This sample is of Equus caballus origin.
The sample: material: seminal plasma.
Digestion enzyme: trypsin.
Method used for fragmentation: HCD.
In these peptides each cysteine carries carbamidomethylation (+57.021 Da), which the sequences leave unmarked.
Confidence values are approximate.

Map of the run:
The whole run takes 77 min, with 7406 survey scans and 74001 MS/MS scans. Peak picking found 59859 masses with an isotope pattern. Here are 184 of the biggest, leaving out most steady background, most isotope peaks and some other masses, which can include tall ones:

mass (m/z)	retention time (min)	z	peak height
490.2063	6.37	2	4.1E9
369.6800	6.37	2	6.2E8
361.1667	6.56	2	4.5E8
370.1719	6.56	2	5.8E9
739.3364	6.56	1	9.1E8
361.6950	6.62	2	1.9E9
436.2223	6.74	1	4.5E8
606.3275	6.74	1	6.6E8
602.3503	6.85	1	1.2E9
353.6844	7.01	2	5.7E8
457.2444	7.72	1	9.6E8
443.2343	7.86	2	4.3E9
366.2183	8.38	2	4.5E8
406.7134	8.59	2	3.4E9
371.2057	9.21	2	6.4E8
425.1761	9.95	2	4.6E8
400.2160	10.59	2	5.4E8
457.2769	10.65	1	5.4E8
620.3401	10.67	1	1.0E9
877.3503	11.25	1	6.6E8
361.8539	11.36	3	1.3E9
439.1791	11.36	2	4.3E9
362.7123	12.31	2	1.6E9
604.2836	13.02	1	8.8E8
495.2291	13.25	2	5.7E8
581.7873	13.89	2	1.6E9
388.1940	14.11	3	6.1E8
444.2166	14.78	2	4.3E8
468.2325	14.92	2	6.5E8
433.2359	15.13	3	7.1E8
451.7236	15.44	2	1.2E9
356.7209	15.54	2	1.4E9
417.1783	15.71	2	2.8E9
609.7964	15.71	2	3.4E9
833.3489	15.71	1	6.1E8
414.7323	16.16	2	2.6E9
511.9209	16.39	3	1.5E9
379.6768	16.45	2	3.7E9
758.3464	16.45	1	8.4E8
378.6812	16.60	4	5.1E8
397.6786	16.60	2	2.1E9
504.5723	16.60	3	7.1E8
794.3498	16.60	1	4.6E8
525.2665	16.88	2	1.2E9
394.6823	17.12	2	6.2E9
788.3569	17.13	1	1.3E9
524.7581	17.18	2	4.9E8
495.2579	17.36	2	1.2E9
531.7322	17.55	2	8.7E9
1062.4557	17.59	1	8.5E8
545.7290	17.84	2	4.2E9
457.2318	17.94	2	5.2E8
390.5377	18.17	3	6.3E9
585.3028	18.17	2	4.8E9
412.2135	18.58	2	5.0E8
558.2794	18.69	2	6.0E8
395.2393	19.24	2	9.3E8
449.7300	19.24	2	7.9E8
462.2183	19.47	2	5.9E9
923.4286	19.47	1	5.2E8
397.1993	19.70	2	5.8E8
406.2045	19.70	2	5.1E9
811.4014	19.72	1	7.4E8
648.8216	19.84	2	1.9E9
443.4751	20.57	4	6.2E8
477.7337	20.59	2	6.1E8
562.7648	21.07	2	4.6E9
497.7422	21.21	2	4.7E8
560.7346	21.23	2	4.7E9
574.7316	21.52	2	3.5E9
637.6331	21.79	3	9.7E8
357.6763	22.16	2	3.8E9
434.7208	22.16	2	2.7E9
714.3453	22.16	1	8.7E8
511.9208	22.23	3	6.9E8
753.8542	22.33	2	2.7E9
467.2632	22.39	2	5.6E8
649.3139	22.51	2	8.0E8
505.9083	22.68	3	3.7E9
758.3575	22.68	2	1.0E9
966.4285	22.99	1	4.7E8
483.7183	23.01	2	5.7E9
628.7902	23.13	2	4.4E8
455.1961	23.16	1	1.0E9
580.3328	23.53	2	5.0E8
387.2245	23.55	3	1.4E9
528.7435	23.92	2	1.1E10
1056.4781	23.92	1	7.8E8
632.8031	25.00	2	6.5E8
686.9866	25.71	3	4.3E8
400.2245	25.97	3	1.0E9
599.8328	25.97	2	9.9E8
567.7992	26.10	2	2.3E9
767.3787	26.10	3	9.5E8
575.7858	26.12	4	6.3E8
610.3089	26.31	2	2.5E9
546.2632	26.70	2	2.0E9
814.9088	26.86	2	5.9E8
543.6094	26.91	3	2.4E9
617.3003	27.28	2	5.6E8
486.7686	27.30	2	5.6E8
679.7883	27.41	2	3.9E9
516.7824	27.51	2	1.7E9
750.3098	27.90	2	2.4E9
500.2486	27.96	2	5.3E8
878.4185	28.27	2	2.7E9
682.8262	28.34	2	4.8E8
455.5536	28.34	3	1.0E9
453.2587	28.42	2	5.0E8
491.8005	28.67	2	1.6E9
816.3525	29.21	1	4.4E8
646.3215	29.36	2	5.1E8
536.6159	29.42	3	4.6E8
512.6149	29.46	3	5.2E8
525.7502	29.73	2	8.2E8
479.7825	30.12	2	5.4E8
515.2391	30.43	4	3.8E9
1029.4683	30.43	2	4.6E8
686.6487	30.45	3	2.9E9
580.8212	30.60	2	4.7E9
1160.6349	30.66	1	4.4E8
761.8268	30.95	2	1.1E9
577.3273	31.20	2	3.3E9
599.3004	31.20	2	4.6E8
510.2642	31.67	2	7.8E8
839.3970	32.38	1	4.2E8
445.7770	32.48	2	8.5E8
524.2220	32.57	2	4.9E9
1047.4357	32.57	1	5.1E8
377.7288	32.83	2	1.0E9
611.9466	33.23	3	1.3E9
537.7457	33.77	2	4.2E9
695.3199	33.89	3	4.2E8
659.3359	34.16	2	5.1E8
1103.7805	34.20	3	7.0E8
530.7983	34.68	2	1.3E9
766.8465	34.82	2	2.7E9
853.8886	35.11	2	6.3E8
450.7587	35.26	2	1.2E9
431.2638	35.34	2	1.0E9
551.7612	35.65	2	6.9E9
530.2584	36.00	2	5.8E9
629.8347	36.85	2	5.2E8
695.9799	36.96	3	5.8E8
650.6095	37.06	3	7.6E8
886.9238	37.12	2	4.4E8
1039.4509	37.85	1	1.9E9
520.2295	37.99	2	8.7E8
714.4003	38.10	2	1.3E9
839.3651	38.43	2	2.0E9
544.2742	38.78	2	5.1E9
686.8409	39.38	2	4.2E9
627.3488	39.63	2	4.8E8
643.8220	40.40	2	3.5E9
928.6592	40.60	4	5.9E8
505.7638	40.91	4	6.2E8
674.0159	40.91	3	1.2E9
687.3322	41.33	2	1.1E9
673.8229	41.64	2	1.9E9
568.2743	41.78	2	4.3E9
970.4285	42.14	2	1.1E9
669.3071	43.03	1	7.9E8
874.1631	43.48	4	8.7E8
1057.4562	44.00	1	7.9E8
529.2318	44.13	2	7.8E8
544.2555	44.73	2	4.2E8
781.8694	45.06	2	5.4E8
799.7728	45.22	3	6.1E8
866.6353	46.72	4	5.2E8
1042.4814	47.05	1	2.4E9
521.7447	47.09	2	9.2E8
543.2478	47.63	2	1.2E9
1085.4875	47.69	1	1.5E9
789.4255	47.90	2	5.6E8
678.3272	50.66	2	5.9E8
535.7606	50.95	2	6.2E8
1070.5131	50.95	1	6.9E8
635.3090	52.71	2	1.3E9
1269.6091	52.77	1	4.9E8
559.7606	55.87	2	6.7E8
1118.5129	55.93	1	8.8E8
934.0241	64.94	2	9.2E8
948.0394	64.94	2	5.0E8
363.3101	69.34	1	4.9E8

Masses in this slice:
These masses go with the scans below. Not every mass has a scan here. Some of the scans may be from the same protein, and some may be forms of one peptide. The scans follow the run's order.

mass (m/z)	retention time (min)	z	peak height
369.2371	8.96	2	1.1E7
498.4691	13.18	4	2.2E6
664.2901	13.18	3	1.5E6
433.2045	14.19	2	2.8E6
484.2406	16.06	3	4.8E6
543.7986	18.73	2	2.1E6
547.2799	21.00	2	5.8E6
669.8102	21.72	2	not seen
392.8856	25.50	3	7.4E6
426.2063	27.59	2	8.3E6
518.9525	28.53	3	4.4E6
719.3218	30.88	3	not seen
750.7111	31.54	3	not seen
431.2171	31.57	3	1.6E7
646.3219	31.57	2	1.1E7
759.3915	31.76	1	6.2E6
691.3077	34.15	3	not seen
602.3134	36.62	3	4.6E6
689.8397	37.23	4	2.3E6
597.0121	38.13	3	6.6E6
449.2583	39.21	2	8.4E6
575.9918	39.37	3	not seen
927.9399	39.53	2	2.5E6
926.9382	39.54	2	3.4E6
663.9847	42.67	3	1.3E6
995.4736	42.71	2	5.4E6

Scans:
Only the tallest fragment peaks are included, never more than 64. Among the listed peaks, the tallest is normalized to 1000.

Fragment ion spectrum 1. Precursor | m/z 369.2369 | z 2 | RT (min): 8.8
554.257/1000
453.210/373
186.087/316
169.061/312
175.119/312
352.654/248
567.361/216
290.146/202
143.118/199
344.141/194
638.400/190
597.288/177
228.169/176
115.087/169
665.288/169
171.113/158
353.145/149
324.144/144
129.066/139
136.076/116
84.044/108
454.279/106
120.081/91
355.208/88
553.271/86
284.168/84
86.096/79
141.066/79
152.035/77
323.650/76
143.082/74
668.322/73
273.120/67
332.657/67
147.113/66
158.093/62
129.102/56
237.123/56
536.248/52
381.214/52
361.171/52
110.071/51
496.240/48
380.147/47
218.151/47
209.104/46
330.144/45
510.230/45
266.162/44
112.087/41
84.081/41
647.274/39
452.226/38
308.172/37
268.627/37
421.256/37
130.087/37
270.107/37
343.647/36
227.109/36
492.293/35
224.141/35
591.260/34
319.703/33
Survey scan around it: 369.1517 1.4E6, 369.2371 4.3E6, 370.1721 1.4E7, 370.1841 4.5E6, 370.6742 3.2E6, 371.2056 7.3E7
Annotation: 147.113 y1+ +K; 284.168 y2+ +H; 355.208 y3+ +A; 454.279 y4+ +V; 567.361 y5+ +L; 638.400 y6+ +A; 319.703 y6++; 171.113 b2+ +VA; 129.102 y1-H2O+; 130.087 y1-NH3+; 266.162 y2-H2O+; 143.118 a2+; 84.081 Imm-K-NH3; 86.096 Imm-L/I; 110.071 Imm-H
Best candidate: VALVAHK - confident

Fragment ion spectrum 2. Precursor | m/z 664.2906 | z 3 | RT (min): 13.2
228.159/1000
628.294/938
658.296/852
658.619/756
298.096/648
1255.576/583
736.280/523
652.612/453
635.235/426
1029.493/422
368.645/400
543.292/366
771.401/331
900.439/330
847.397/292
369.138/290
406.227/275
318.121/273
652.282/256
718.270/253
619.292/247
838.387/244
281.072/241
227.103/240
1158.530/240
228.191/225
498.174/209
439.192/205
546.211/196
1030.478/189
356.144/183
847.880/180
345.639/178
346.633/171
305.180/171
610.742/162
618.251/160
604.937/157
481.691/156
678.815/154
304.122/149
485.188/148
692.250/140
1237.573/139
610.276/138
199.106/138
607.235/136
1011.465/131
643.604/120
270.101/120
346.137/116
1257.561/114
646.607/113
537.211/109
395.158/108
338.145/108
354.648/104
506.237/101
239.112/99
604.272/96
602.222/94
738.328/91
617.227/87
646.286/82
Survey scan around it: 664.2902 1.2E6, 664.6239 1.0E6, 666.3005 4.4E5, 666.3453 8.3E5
Annotation: 305.180 y3+ +GTK; 406.227 y4+ +T; 543.292 y5+ +H; 771.401 y7+ +ID; 900.439 y8+ +E; 1029.493 y9+ +E; 1158.530 y10+ +E; 1255.576 y11+ +P; 628.294 y11++; 678.815 y12++ +T; 847.397 y15++ +AEH; 298.096 b2+ +CH; 369.138 b3+ +A; 498.174 b4+ +E; 635.235 b5+ +H; 318.121 b5++; 736.280 b6+ +T; 368.645 b6++; 481.691 b8++ +PE; 546.211 b9++ +E; 610.742 b10++ +E; 1011.465 y9-H2O+; 506.237 y9-H2O++; 1237.573 y11-H2O+; 619.292 y11-H2O++; 738.328 y13-H2O++; 838.387 y15-H2O++; 617.227 b5-H2O+; 718.270 b6-H2O+; 537.211 b9-H2O++; 270.101 a2+; 607.235 a5+; 658.296 precursor-H2O+++; 658.619 precursor-NH3+++; 199.106 int TP; 227.103 int PE; 239.112 int HT; 338.145 int HAE; 356.144 int PEE; 439.192 int AEHT; 485.188 int PEEE
Best candidate: CHAEHTPEEEIDHTGTK - confident

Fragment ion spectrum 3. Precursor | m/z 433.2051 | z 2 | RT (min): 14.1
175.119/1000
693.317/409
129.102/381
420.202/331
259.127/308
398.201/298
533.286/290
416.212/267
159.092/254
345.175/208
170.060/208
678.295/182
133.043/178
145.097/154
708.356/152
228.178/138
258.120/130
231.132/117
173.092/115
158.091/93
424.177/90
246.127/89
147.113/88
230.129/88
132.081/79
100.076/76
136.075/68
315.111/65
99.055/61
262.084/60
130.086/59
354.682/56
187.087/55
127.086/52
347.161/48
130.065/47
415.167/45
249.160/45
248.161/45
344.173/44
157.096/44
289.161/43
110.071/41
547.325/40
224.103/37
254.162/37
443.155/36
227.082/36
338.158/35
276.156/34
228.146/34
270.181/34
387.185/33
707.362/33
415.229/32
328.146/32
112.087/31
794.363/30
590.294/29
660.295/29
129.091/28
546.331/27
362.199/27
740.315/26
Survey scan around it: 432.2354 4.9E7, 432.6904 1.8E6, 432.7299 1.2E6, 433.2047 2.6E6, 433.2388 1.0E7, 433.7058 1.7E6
Annotation: 175.119 y1+ +R; 289.161 y2+ +N; 420.202 y3+ +M; 533.286 y4+ +I; 693.317 y5+ +C; 347.161 y5++; 794.363 y6+ +T; 173.092 b2+ +AT; 158.091 y1-NH3+; 315.111 b3-H2O+; 145.097 a2+; 112.087 Imm-R-NH3; 133.043 Imm-C(cam)
Best candidate: ATCIMNR - confident

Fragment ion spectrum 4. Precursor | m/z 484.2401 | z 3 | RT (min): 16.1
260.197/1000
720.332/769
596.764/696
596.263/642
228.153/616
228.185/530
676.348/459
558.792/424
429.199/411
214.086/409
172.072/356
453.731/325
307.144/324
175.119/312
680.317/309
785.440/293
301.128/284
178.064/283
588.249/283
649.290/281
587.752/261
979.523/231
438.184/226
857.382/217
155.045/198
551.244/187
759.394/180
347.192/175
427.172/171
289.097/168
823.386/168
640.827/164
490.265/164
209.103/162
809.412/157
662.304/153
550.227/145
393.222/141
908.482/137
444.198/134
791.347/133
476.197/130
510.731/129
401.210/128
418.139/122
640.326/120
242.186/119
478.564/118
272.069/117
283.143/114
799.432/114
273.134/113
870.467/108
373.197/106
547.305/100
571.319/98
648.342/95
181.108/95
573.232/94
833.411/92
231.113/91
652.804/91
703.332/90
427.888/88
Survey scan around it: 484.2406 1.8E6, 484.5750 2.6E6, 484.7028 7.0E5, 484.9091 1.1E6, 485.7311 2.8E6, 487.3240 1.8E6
Annotation: 260.197 y2+ +LK; 809.412 y6+; 908.482 y7+ +V; 979.523 y8+ +A; 490.265 y8++; 558.792 y9++ +H; 640.326 y10++ +Y; 172.072 b2+ +GN; 596.263 b10++; 652.804 b11++ +L; 242.186 y2-H2O+; 155.045 b2-NH3+; 587.752 b10-NH3++; 478.564 precursor-NH3+++; 550.227 int YRDD; 588.249 b10-NH3++ isotope; 596.764 b10++ isotope; 640.827 y10++ isotope
Best candidate: GNYHAVYRDDLK - confident

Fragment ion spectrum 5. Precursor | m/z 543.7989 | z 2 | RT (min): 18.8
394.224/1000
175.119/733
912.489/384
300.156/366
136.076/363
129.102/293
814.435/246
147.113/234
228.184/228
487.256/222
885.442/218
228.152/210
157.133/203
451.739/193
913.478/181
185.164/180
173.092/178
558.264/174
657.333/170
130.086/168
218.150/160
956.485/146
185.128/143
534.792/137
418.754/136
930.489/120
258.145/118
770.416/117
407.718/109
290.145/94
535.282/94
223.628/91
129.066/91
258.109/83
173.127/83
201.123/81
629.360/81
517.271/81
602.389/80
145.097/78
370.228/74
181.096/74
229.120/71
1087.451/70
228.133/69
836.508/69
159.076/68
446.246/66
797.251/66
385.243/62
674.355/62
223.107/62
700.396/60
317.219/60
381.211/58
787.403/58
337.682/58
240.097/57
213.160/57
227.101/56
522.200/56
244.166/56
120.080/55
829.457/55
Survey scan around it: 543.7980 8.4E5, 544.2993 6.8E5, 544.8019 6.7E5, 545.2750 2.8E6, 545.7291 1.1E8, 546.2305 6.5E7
Annotation: 175.119 y1+ +R; 290.145 y2+ +D; 446.246 y3+ +R; 674.355 y5+ +VE; 337.682 y5++; 394.224 y6++ +L; 451.739 y7++ +D; 487.256 y8++ +A; 185.128 b2+ +LA; 300.156 b3+ +D; 558.264 y4-NH3+; 657.333 y5-NH3+; 770.416 y6-NH3+; 885.442 y7-NH3+; 956.485 y8-NH3+; 157.133 a2+; 534.792 precursor-H2O++; 535.282 precursor-NH3++; 185.164 int LV-CO; 213.160 int LV
Best candidate: LADLVERDR - confident

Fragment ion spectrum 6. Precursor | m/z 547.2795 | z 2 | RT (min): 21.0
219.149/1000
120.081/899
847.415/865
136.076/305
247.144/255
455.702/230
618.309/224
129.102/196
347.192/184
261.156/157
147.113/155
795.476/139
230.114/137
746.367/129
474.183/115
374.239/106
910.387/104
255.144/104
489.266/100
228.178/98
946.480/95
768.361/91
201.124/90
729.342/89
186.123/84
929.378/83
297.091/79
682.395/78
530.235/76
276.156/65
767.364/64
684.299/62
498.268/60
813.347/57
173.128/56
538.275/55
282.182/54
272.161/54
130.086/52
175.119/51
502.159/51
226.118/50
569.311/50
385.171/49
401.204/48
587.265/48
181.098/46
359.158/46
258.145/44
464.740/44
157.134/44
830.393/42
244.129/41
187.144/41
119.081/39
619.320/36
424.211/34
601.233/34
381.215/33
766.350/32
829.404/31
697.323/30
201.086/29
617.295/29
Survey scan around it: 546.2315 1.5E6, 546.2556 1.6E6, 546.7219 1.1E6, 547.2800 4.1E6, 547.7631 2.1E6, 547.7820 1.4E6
Annotation: 147.113 y1+ +K; 261.156 y2+ +N; 374.239 y3+ +L; 489.266 y4+ +D; 618.309 y5+ +E; 746.367 y6+ +Q; 847.415 y7+ +T; 424.211 y7++; 946.480 y8+ +V; 247.144 b2+ +FV; 129.102 y1-H2O+; 130.086 y1-NH3+; 244.129 y2-NH3+; 729.342 y6-NH3+; 829.404 y7-H2O+; 830.393 y7-NH3+; 464.740 y8-H2O++; 219.149 a2+; 538.275 precursor-H2O++; 173.128 int VT-CO; 201.124 int VT; 230.114 int TQ; 359.158 int TQE; 474.183 int TQED; 120.081 Imm-F
Best candidate: FVTQEDLNK - confident

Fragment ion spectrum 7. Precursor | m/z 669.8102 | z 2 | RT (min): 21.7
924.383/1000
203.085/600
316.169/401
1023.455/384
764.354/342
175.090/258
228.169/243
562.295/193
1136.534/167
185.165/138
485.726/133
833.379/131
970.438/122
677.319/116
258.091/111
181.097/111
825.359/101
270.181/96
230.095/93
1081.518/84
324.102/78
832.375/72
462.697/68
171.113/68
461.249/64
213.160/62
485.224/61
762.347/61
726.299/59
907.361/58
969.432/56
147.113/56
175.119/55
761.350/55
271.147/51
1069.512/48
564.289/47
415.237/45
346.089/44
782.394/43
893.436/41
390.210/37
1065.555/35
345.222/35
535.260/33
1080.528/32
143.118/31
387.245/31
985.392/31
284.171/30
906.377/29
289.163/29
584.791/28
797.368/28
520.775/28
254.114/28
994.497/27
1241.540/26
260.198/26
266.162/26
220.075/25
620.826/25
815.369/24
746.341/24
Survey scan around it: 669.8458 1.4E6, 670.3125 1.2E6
Annotation: 175.119 y1+ +R; 289.163 y2+ +N; 390.210 y3+ +T; 461.249 y4+ +A; 562.295 y5+ +T; 677.319 y6+ +D; 764.354 y7+ +S; 924.383 y8+ +C; 462.697 y8++; 1023.455 y9+ +V; 1136.534 y10+ +L; 203.085 b2+ +AM; 316.169 b3+ +L; 415.237 b4+ +V; 746.341 y7-H2O+; 906.377 y8-H2O+; 907.361 y8-NH3+; 175.090 a2+; 387.245 a4+; 185.165 int LV-CO; 213.160 int LV
Best candidate: AMLVCSDTATNR - confident

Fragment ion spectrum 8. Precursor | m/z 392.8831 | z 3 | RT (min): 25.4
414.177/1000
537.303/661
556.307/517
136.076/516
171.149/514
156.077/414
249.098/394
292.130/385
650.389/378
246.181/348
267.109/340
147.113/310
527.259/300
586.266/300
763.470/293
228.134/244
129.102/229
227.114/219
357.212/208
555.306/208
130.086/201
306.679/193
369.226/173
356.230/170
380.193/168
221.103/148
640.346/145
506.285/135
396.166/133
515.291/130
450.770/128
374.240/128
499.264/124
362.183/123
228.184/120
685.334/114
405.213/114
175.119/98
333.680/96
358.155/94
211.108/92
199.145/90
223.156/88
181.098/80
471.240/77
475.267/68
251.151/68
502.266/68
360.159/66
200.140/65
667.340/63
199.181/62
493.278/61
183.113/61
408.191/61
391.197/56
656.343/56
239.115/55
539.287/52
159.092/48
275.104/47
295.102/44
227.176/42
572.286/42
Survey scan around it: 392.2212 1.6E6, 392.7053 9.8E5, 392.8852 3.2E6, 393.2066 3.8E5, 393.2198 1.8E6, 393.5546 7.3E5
Annotation: 147.113 y1+ +K; 246.181 y2+ +V; 374.240 y3+ +Q; 537.303 y4+ +Y; 650.389 y5+ +I; 763.470 y6+ +I; 450.770 y7++ +H; 515.291 y8++ +E; 414.177 b3+ +FEH; 527.259 b4+ +I; 640.346 b5+ +I; 129.102 y1-H2O+; 130.086 y1-NH3+; 356.230 y3-H2O+; 357.212 y3-NH3+; 506.285 y8-H2O++; 396.166 b3-H2O+; 499.264 a4+; 199.181 int II-CO; 200.140 int QV-CO; 223.156 int HI-CO; 227.176 int II; 228.134 int QV; 239.115 int EH-CO; 249.098 int EH-H2O; 251.151 int HI; 267.109 int EH; 292.130 int YQ; 362.183 int EHI-H2O; 380.193 int EHI; 391.197 int YQV; 405.213 int IYQ; 493.278 int EHII; 136.076 Imm-Y
Best candidate: FEHIIYQVK - probable

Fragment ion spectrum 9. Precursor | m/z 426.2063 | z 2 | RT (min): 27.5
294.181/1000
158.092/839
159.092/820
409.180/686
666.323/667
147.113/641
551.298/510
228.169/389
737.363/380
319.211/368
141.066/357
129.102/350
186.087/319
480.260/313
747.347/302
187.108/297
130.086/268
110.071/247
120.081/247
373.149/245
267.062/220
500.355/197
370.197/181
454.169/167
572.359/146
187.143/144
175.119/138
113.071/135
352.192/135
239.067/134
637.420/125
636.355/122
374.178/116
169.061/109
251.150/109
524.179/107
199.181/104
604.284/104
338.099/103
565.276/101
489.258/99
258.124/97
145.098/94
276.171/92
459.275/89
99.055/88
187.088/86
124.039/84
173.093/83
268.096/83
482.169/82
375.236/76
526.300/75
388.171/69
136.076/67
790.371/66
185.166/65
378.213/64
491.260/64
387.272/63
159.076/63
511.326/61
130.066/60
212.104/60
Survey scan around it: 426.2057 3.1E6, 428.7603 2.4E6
Annotation: 147.113 y1+ +K; 294.181 y2+ +F; 480.260 y3+ +W; 551.298 y4+ +A; 666.323 y5+ +D; 737.363 y6+ +A; 186.087 b2+ +NA; 129.102 y1-H2O+; 130.086 y1-NH3+; 276.171 y2-H2O+; 169.061 b2-NH3+; 158.092 a2+; 258.124 int AW; 373.149 int DAW; 120.081 Imm-F; 159.092 Imm-W
Best candidate: NADAWFK - confident

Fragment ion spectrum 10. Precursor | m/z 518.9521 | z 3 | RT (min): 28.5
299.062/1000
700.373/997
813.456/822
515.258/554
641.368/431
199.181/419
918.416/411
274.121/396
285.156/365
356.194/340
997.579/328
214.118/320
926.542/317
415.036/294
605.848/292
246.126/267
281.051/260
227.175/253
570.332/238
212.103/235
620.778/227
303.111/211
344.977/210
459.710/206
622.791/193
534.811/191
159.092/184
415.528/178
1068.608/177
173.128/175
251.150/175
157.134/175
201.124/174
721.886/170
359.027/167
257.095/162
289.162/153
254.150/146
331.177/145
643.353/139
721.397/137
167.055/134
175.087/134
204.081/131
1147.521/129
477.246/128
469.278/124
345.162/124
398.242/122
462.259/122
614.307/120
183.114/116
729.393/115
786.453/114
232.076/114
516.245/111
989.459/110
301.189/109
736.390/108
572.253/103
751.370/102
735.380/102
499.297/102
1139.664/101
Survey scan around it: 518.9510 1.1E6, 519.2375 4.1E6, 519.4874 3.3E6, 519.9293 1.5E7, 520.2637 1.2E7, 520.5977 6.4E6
Annotation: 289.162 y2+ +NR; 515.258 y4+ +PE; 643.353 y5+ +K; 700.373 y6+ +G; 813.456 y7+ +L; 926.542 y8+ +I; 997.579 y9+ +A; 499.297 y9++; 1068.608 y10+ +A; 534.811 y10++; 1139.664 y11+ +A; 570.332 y11++; 605.848 y12++ +A; 641.368 y13++ +A; 274.121 b2+ +LC; 345.162 b3+ +A; 246.126 a2+; 214.118 int AAA; 285.156 int AAAA; 303.111 int CAA
Best candidate: LCAAAAAILGKPENR - confident

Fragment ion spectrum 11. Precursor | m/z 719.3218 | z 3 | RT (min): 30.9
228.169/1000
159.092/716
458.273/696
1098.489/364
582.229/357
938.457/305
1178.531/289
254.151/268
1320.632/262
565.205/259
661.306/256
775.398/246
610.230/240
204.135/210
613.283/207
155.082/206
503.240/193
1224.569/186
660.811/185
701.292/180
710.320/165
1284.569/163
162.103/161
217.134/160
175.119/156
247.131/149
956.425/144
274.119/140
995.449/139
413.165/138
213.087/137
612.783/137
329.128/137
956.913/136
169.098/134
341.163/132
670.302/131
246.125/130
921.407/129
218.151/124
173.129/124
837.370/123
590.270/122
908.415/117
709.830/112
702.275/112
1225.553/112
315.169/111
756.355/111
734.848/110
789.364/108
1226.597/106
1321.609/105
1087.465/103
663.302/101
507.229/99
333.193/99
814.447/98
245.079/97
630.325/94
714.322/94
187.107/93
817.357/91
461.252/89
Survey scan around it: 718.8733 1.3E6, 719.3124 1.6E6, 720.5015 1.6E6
Annotation: 218.151 y2+ +AK; 714.322 y6+; 908.415 y8+ +GH; 995.449 y9+ +S; 1320.632 y12+ +PDL; 660.811 y12++; 956.425 y17++; 670.302 y18+++ +P; 217.134 a2+
Best candidate: FPAEDEFPDLSGHNNHMAK - probable

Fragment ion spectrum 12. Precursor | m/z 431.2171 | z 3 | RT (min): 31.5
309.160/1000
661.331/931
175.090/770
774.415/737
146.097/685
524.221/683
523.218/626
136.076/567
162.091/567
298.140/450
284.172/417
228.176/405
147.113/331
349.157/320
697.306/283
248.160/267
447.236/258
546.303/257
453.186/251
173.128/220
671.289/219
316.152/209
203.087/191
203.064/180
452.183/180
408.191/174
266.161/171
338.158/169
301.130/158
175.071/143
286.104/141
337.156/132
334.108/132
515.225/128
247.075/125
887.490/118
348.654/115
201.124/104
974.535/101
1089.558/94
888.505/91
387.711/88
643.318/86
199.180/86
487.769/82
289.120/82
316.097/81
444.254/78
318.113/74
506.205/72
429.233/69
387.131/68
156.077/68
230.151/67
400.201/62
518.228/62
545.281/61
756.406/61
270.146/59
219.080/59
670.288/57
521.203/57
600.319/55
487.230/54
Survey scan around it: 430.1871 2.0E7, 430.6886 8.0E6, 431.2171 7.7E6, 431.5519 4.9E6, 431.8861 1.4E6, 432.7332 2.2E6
Annotation: 147.113 y1+ +K; 284.172 y2+ +H; 447.236 y3+ +Y; 546.303 y4+ +V; 661.331 y5+ +D; 774.415 y6+ +I; 387.711 y6++; 444.254 y7++ +L; 974.535 y8+ +S; 487.769 y8++; 1089.558 y9+ +D; 545.281 y9++; 203.087 b2+ +AM; 318.113 b3+ +D; 518.228 b5+ +SL; 266.161 y2-H2O+; 643.318 y5-H2O+; 756.406 y6-H2O+; 387.131 b4-H2O+; 175.090 a2+; 298.140 int DSL-H2O; 316.097 int MDS-H2O; 316.152 int DSL; 334.108 int MDS; 400.201 int VYH; 429.233 int DSLI; 515.225 int DVYH; 136.076 Imm-Y
Best candidate: AMDSLIDVYHK - confident

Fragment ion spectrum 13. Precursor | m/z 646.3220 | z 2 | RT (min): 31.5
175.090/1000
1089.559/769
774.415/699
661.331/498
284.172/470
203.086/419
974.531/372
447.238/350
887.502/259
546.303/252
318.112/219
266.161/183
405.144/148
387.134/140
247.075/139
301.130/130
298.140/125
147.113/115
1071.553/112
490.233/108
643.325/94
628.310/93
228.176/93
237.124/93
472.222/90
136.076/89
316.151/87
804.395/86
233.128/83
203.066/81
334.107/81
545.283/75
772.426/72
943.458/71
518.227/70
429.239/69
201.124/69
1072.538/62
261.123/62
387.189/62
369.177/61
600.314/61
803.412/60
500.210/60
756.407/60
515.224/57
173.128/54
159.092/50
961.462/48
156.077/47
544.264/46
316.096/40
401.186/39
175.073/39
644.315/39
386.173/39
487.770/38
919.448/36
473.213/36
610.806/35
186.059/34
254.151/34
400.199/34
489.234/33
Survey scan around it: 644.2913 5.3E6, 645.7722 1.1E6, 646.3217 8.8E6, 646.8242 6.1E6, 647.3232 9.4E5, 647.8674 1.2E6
Same neutral mass as scan 12, in a different charge state and at about the same time. The peaks in common include scan 12's y3+, y4+, y5+, y6+, y8+, y8++, y9+ and y9++.
Annotation: 147.113 y1+ +K; 284.172 y2+ +H; 447.238 y3+ +Y; 546.303 y4+ +V; 661.331 y5+ +D; 774.415 y6+ +I; 887.502 y7+ +L; 974.531 y8+ +S; 487.770 y8++; 1089.559 y9+ +D; 545.283 y9++; 610.806 y10++ +M; 203.086 b2+ +AM; 318.112 b3+ +D; 405.144 b4+ +S; 518.227 b5+ +L; 266.161 y2-H2O+; 643.325 y5-H2O+; 756.407 y6-H2O+; 1071.553 y9-H2O+; 1072.538 y9-NH3+; 387.134 b4-H2O+; 175.090 a2+; 490.233 a5+; 173.128 int SL-CO; 175.073 int DS-CO; 201.124 int SL; 203.066 int DS; 247.075 int MD; 298.140 int DSL-H2O; 301.130 int YH; 316.096 int MDS-H2O; 316.151 int DSL; 334.107 int MDS; 400.199 int VYH; 515.224 int DVYH; 136.076 Imm-Y
Best candidate: AMDSLIDVYHK - confident

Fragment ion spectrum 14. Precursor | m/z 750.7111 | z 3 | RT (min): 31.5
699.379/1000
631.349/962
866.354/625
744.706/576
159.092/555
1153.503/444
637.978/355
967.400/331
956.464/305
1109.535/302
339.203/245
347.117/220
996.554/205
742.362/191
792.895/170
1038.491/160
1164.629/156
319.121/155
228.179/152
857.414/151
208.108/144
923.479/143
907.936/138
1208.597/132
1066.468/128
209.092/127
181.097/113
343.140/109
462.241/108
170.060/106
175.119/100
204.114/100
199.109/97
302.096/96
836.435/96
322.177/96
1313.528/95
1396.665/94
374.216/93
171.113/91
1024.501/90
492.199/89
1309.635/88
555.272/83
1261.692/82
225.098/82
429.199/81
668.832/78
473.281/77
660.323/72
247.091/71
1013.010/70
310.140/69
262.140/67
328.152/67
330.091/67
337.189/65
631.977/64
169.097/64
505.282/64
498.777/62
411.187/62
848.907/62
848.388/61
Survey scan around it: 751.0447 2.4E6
Annotation: 175.119 y1+ +R; 374.216 y3+ +AQ; 473.281 y4+ +V; 699.379 y6+ +PE; 836.435 y7+ +H; 923.479 y8+ +S; 462.241 y8++; 1038.491 y9+ +D; 1109.535 y10+ +A; 555.272 y10++; 1208.597 y11+ +V; 668.832 y12++ +Q; 742.362 y13++ +F; 792.895 y14++ +T; 857.414 y15++ +E; 907.936 y16++ +T; 956.464 y17++ +P; 637.978 y17+++; 1013.010 y18++ +I; 339.203 b3+ +QPI; 660.323 y12-NH3++; 848.907 y15-NH3++; 208.108 b2-H2O+; 209.092 b2-NH3+; 322.177 b3-NH3+; 1024.501 b9-H2O+; 1309.635 b12-H2O+; 1396.665 b13-H2O+; 744.706 precursor-H2O+++; 171.113 int VA; 181.097 int PT-H2O; 199.109 int PT; 225.098 int SH; 310.140 int PTE-H2O; 328.152 int PTE; 429.199 int PTET
Best candidate: QPIPTETFQVADSHPEVAQR - confident
Apparently also in the isolation window: WCSVTPNYDDDK, 2+, precursor 750.31. Ions: 262.140 y2+; 347.117 b2+; 866.354 y7+; 967.400 y8+; 1066.468 y9+; 1153.503 y10+; 1313.528 y11+

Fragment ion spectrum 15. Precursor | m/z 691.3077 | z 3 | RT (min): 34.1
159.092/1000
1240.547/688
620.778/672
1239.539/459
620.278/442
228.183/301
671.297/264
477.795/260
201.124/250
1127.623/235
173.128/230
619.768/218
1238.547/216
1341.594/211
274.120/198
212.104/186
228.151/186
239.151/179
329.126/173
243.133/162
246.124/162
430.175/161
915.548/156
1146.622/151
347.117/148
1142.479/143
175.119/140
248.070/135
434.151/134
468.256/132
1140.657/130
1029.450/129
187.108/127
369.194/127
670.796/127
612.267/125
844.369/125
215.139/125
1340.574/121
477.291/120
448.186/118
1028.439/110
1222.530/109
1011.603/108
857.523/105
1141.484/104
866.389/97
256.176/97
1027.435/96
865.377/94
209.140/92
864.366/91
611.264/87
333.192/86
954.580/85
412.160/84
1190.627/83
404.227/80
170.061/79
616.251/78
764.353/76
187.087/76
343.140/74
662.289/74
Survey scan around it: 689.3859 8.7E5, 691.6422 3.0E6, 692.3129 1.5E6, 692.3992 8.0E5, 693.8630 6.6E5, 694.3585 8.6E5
Annotation: nothing assigned
Best candidate: no confident match

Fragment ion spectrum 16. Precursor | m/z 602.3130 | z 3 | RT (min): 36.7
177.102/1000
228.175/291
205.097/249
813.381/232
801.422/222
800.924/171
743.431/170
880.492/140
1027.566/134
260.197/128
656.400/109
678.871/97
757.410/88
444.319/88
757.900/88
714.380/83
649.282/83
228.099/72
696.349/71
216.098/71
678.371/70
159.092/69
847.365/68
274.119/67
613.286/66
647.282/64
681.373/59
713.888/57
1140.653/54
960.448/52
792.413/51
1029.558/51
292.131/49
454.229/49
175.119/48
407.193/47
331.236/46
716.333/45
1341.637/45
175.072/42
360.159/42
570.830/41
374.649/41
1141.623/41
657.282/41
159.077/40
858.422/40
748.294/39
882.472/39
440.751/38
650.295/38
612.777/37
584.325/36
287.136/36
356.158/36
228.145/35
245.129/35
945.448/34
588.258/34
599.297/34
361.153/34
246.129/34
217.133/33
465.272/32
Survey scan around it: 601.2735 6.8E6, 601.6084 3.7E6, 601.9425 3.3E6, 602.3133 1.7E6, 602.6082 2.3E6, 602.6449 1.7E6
Annotation: 260.197 y2+ +IK; 331.236 y3+ +A; 444.319 y4+ +L; 656.400 y6+ +PD; 743.431 y7+ +S; 880.492 y8+ +H; 440.751 y8++; 1027.566 y9+ +F; 1140.653 y10+ +I; 570.830 y10++; 678.371 y12++ +SQ; 713.888 y13++ +A; 757.410 y14++ +S; 800.924 y15++ +S; 205.097 b2+ +GF; 292.131 b3+ +S; 792.413 y15-NH3++; 274.119 b3-H2O+; 361.153 b4-H2O+; 647.282 b7-H2O+; 177.102 a2+; 159.077 int SA; 175.072 int SS; 216.098 int SQ; 287.136 int ASQ; 678.871 y12++ isotope; 801.422 y15++ isotope
Best candidate: GFSSASQIFHSPDLAIK - confident

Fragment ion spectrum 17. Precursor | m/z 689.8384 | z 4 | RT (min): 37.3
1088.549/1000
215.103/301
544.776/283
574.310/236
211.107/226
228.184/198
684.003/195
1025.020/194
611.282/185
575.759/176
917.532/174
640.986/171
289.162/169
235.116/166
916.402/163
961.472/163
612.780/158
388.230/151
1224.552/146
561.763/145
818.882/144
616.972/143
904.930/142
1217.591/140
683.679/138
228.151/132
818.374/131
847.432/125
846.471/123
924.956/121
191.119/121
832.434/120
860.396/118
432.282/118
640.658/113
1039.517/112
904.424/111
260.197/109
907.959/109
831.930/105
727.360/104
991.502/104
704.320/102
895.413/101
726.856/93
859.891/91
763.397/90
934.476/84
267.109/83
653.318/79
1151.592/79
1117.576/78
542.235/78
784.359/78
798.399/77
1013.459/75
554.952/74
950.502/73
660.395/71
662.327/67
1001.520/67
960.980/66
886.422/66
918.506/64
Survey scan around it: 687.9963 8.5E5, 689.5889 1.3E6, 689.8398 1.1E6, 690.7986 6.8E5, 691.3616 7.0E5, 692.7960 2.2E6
Annotation: 289.162 y3+ +GGR; 388.230 y4+ +V; 574.310 y5+ +W; 934.476 y9+; 991.502 y10+ +G; 1088.549 y11+ +P; 544.776 y11++; 1217.591 y12+ +E; 907.959 y17++; 1025.020 y19++ +PH; 683.679 y19+++; 798.399 y23+++; 215.103 b2+ +VD; 561.763 b11-H2O++
Best candidate: VDFGSAEPHTVLFHEPGSSSVWVGGR as its M+2 isotope - probable

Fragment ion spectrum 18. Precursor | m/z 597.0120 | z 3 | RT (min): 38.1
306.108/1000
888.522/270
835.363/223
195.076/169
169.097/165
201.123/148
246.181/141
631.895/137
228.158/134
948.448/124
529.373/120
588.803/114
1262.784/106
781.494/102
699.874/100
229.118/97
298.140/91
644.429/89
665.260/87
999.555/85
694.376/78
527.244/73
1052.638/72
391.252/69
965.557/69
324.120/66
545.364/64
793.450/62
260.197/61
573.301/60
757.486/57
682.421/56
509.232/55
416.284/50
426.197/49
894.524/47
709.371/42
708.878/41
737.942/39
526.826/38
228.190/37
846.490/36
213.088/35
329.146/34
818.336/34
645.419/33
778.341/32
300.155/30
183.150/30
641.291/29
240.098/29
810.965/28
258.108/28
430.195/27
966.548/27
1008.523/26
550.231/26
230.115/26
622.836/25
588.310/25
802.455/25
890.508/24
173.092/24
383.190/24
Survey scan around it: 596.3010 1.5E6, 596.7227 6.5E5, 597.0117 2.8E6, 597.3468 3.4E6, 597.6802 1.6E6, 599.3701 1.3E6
Annotation: 260.197 y2+ +IK; 545.364 y5+ +ATL; 644.429 y6+ +V; 781.494 y7+ +H; 391.252 y7++; 1052.638 y10+ +SAL; 526.826 y10++; 1262.784 y12+ +PL; 631.895 y12++; 682.421 y13++ +T; 810.965 y15++ +EQ; 846.490 y16++ +A; 169.097 b2+ +PA; 298.140 b3+ +E; 426.197 b4+ +Q; 527.244 b5+ +T; 1008.523 b10+; 573.301 b11++ +H; 622.836 b12++ +V; 708.878 b14++ +AT; 737.942 y14-NH3++; 802.455 y15-NH3++; 509.232 b5-H2O+; 699.874 b14-H2O++; 329.146 int AEQ; 430.195 int AEQT
Best candidate: PAEQTPLSALHVATLIK - confident

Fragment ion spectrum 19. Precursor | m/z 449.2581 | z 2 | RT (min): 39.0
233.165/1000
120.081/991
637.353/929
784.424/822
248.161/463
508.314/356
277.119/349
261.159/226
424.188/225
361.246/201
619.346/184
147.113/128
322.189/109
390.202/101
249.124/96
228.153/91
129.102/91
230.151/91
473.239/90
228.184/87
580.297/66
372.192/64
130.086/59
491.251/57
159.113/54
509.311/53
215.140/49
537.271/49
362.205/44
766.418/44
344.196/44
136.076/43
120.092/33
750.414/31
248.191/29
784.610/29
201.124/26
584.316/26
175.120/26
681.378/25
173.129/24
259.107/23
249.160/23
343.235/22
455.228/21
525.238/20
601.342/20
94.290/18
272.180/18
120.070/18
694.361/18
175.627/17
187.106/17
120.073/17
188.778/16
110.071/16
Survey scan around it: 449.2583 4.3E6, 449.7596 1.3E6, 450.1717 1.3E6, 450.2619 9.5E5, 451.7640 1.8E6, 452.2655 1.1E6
Annotation: 147.113 y1+ +K; 248.161 y2+ +T; 361.246 y3+ +L; 508.314 y4+ +F; 637.353 y5+ +E; 784.424 y6+ +F; 261.159 b2+ +LF; 390.202 b3+ +E; 537.271 b4+ +F; 129.102 y1-H2O+; 130.086 y1-NH3+; 230.151 y2-H2O+; 343.235 y3-H2O+; 619.346 y5-H2O+; 766.418 y6-H2O+; 372.192 b3-H2O+; 233.165 a2+; 362.205 a3+; 215.140 int LT; 249.124 int FE-CO; 259.107 int FE-H2O; 277.119 int FE; 424.188 int FEF; 491.251 int EFLT; 120.081 Imm-F
Best candidate: LFEFLTK - confident

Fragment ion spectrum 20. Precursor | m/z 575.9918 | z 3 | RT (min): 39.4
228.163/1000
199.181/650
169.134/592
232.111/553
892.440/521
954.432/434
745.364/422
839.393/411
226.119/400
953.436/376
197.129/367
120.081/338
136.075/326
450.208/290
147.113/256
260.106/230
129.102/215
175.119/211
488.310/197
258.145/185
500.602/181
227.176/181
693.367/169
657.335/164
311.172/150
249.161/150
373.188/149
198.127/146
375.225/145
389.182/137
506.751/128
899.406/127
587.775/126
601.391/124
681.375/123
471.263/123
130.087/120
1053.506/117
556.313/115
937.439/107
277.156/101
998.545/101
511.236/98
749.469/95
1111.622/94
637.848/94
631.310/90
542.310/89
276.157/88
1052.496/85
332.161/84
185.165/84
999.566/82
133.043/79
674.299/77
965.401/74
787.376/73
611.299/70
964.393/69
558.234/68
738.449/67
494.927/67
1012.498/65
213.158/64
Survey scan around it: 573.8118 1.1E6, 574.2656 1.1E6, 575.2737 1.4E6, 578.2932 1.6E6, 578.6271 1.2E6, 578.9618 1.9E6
Annotation: 147.113 y1+ +K; 276.157 y2+ +E; 375.225 y3+ +V; 488.310 y4+ +I; 601.391 y5+ +I; 738.449 y6+ +H; 998.545 y8+ +EM; 1111.622 y9+ +L; 556.313 y9++; 637.848 y10++ +Y; 500.602 y12+++ +PQ; 227.176 b2+ +LL; 129.102 y1-H2O+; 130.087 y1-NH3+; 258.145 y2-H2O+; 693.367 y11-NH3++; 199.181 a2+; 389.182 int PQY; 511.236 int LEMH; 631.310 int PQYLE; 136.075 Imm-Y
Best candidate: LLPQYLEMHIIVEK - confident

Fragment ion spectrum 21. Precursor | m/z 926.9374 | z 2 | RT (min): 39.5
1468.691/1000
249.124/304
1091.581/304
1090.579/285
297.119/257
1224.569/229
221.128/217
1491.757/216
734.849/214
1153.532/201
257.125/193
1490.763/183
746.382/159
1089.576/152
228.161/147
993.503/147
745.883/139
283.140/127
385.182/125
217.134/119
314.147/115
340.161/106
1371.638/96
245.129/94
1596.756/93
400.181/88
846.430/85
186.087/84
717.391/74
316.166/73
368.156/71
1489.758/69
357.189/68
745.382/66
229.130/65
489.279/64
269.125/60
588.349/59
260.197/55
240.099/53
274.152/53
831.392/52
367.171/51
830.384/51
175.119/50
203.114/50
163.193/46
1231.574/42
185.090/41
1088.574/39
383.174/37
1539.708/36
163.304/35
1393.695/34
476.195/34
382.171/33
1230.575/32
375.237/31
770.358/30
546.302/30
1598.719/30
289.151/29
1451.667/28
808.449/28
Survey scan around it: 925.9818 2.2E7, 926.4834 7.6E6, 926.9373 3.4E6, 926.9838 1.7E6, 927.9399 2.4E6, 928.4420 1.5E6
Annotation: 175.119 y1+ +R; 375.237 y3+ +SL; 489.279 y4+ +N; 588.349 y5+ +V; 717.391 y6+ +E; 846.430 y7+ +E; 993.503 y8+ +F; 1153.532 y9+ +C; 1224.569 y10+ +A; 1371.638 y11+ +F; 1468.691 y12+ +P; 734.849 y12++; 1596.756 y14+ +GA; 257.125 b3+ +GAQ; 314.147 b4+ +G; 385.182 b5+ +A; 1451.667 y12-NH3+; 240.099 b3-NH3+; 297.119 b4-NH3+; 367.171 b5-H2O+; 368.156 b5-NH3+; 229.130 a3+; 357.189 a5+; 186.087 int QG; 217.134 int PF-CO; 245.129 int PF; 316.166 int APF; 476.195 int PFAC
Best candidate: GAQGAPFACFEEVNSLR - confident

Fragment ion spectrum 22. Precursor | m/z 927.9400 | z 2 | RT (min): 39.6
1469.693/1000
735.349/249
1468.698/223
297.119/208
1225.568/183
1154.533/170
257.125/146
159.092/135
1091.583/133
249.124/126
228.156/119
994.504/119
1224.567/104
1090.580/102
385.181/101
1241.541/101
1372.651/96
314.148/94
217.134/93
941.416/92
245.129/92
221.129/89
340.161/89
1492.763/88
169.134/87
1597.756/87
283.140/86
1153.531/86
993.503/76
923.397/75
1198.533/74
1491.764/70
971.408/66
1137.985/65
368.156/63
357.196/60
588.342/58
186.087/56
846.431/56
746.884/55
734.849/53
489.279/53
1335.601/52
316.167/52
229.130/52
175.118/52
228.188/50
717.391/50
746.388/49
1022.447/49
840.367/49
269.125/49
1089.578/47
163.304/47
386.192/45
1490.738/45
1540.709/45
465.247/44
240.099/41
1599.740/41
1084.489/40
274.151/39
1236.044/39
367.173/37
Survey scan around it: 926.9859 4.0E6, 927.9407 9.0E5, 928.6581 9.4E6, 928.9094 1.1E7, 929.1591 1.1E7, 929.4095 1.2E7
Annotation: 175.118 y1+ +R; 489.279 y4+ +NSL; 588.342 y5+ +V; 717.391 y6+ +E; 846.431 y7+ +E; 993.503 y8+ +F; 1153.531 y9+ +C; 1224.567 y10+ +A; 1468.698 y12+ +PF; 734.849 y12++; 257.125 b3+ +GAQ; 314.148 b4+ +G; 385.181 b5+ +A; 240.099 b3-NH3+; 297.119 b4-NH3+; 367.173 b5-H2O+; 368.156 b5-NH3+; 229.130 a3+; 316.167 int APF; 735.349 y12++ isotope; 994.504 y8+ isotope; 1154.533 y9+ isotope; 1225.568 y10+ isotope; 1469.693 y12+ isotope
Best candidate: GAQGAPFACFEEVNSLR as its M+2 isotope - confident

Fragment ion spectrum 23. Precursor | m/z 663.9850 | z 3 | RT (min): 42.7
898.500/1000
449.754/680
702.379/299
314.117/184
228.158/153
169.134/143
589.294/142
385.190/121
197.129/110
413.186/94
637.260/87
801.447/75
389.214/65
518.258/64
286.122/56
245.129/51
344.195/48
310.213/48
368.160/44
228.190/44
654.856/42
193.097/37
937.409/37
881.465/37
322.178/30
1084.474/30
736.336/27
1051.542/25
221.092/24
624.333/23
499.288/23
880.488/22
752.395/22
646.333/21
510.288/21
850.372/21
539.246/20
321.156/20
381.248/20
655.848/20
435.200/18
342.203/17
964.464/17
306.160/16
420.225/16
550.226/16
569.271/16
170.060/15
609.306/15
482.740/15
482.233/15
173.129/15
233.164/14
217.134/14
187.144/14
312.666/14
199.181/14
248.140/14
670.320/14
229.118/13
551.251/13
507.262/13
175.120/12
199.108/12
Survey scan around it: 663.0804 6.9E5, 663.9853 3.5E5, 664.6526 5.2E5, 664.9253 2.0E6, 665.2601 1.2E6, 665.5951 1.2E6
Annotation: 175.120 y1+ +R; 306.160 y2+ +M; 435.200 y3+ +E; 550.226 y4+ +D; 637.260 y5+ +S; 736.336 y6+ +V; 850.372 y7+ +N; 937.409 y8+ +S; 1084.474 y9+ +F; 221.092 b2+ +GY; 368.160 b3+ +F; 609.306 b5+ +IQ; 193.097 a2+
Best candidate: GYFIQPTVFSNVSDEMR - probable

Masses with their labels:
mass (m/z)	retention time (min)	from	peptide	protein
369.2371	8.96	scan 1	VALVAHK	EF-hand domain-containing protein (A0A3Q2I6I4)
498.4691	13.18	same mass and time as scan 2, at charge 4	CHAEHTPEEEIDHTGTK	HSPA4L
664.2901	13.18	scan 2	CHAEHTPEEEIDHTGTK	HSPA4L
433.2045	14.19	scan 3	ATCIMNR	ADAM18
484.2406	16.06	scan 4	GNYHAVYRDDLK	EF-hand domain-containing protein (A0A3Q2I6I4)
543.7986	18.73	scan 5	LADLVERDR	ALDH1A1
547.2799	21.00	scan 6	FVTQEDLNK	HSPA4L
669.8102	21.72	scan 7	AMLVCSDTATNR	SEMA7A
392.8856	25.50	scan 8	FEHIIYQVK	ADAM18
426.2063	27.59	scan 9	NADAWFK	EF-hand domain-containing protein (A0A3Q2I6I4)
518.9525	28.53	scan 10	LCAAAAAILGKPENR	DDT
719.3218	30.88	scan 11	FPAEDEFPDLSGHNNHMAK	CKB
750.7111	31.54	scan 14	QPIPTETFQVADSHPEVAQR	SEMA7A
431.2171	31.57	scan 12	AMDSLIDVYHK	EF-hand domain-containing protein (A0A3Q2I6I4)
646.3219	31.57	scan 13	AMDSLIDVYHK	EF-hand domain-containing protein (A0A3Q2I6I4)
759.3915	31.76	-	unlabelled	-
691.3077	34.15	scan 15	unlabelled	-
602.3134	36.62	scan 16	GFSSASQIFHSPDLAIK	SERPING1
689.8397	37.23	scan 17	VDFGSAEPHTVLFHEPGSSSVWVGGR as its M+2 isotope	SEMA7A
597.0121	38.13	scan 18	PAEQTPLSALHVATLIK	ALDH1A1
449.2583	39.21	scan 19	LFEFLTK	DDT
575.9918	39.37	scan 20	LLPQYLEMHIIVEK	ADAM18
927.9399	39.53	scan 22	GAQGAPFACFEEVNSLR as its M+2 isotope	ADAM18
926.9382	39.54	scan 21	GAQGAPFACFEEVNSLR	ADAM18
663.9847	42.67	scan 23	GYFIQPTVFSNVSDEMR	ALDH1A1
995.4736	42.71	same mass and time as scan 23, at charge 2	GYFIQPTVFSNVSDEMR	ALDH1A1

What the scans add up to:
- Scans 1, 4, 9, 12 and 13: 4 peptides of EF-hand domain-containing protein (A0A3Q2I6I4). These scans cover residues 149-159, 165-176, 191-197 and 219-225 of its 230 residues.
- Scans 2 and 6: 2 peptides of Heat shock 70 kDa protein 4L (HSPA4L, A0A9L0R8B3). These scans cover residues 643-659 and 745-753 of its 941 residues.
- Scans 3, 8, 20, 21 and 22: 4 peptides of ADAM metallopeptidase domain 18 (ADAM18, A0A9L0SY00). These scans cover residues 136-144, 181-194, 340-346 and 509-525 of its 759 residues.
- Scans 5, 18 and 23: 3 peptides of Aldehyde dehydrogenase 1A1 (ALDH1A1, P15437). These scans cover residues 92-100, 194-210 and 379-395 of its 501 residues.
- Scans 7, 14 and 17: 3 peptides of Semaphorin-7A (SEMA7A, A0A9L0S1P5). These scans cover residues 65-90, 332-343 and 416-435 of its 711 residues.
- Scans 10 and 19: 2 peptides of D-dopachrome decarboxylase (DDT, F6VPI8). These scans cover residues 23-37 and 81-87 of its 118 residues.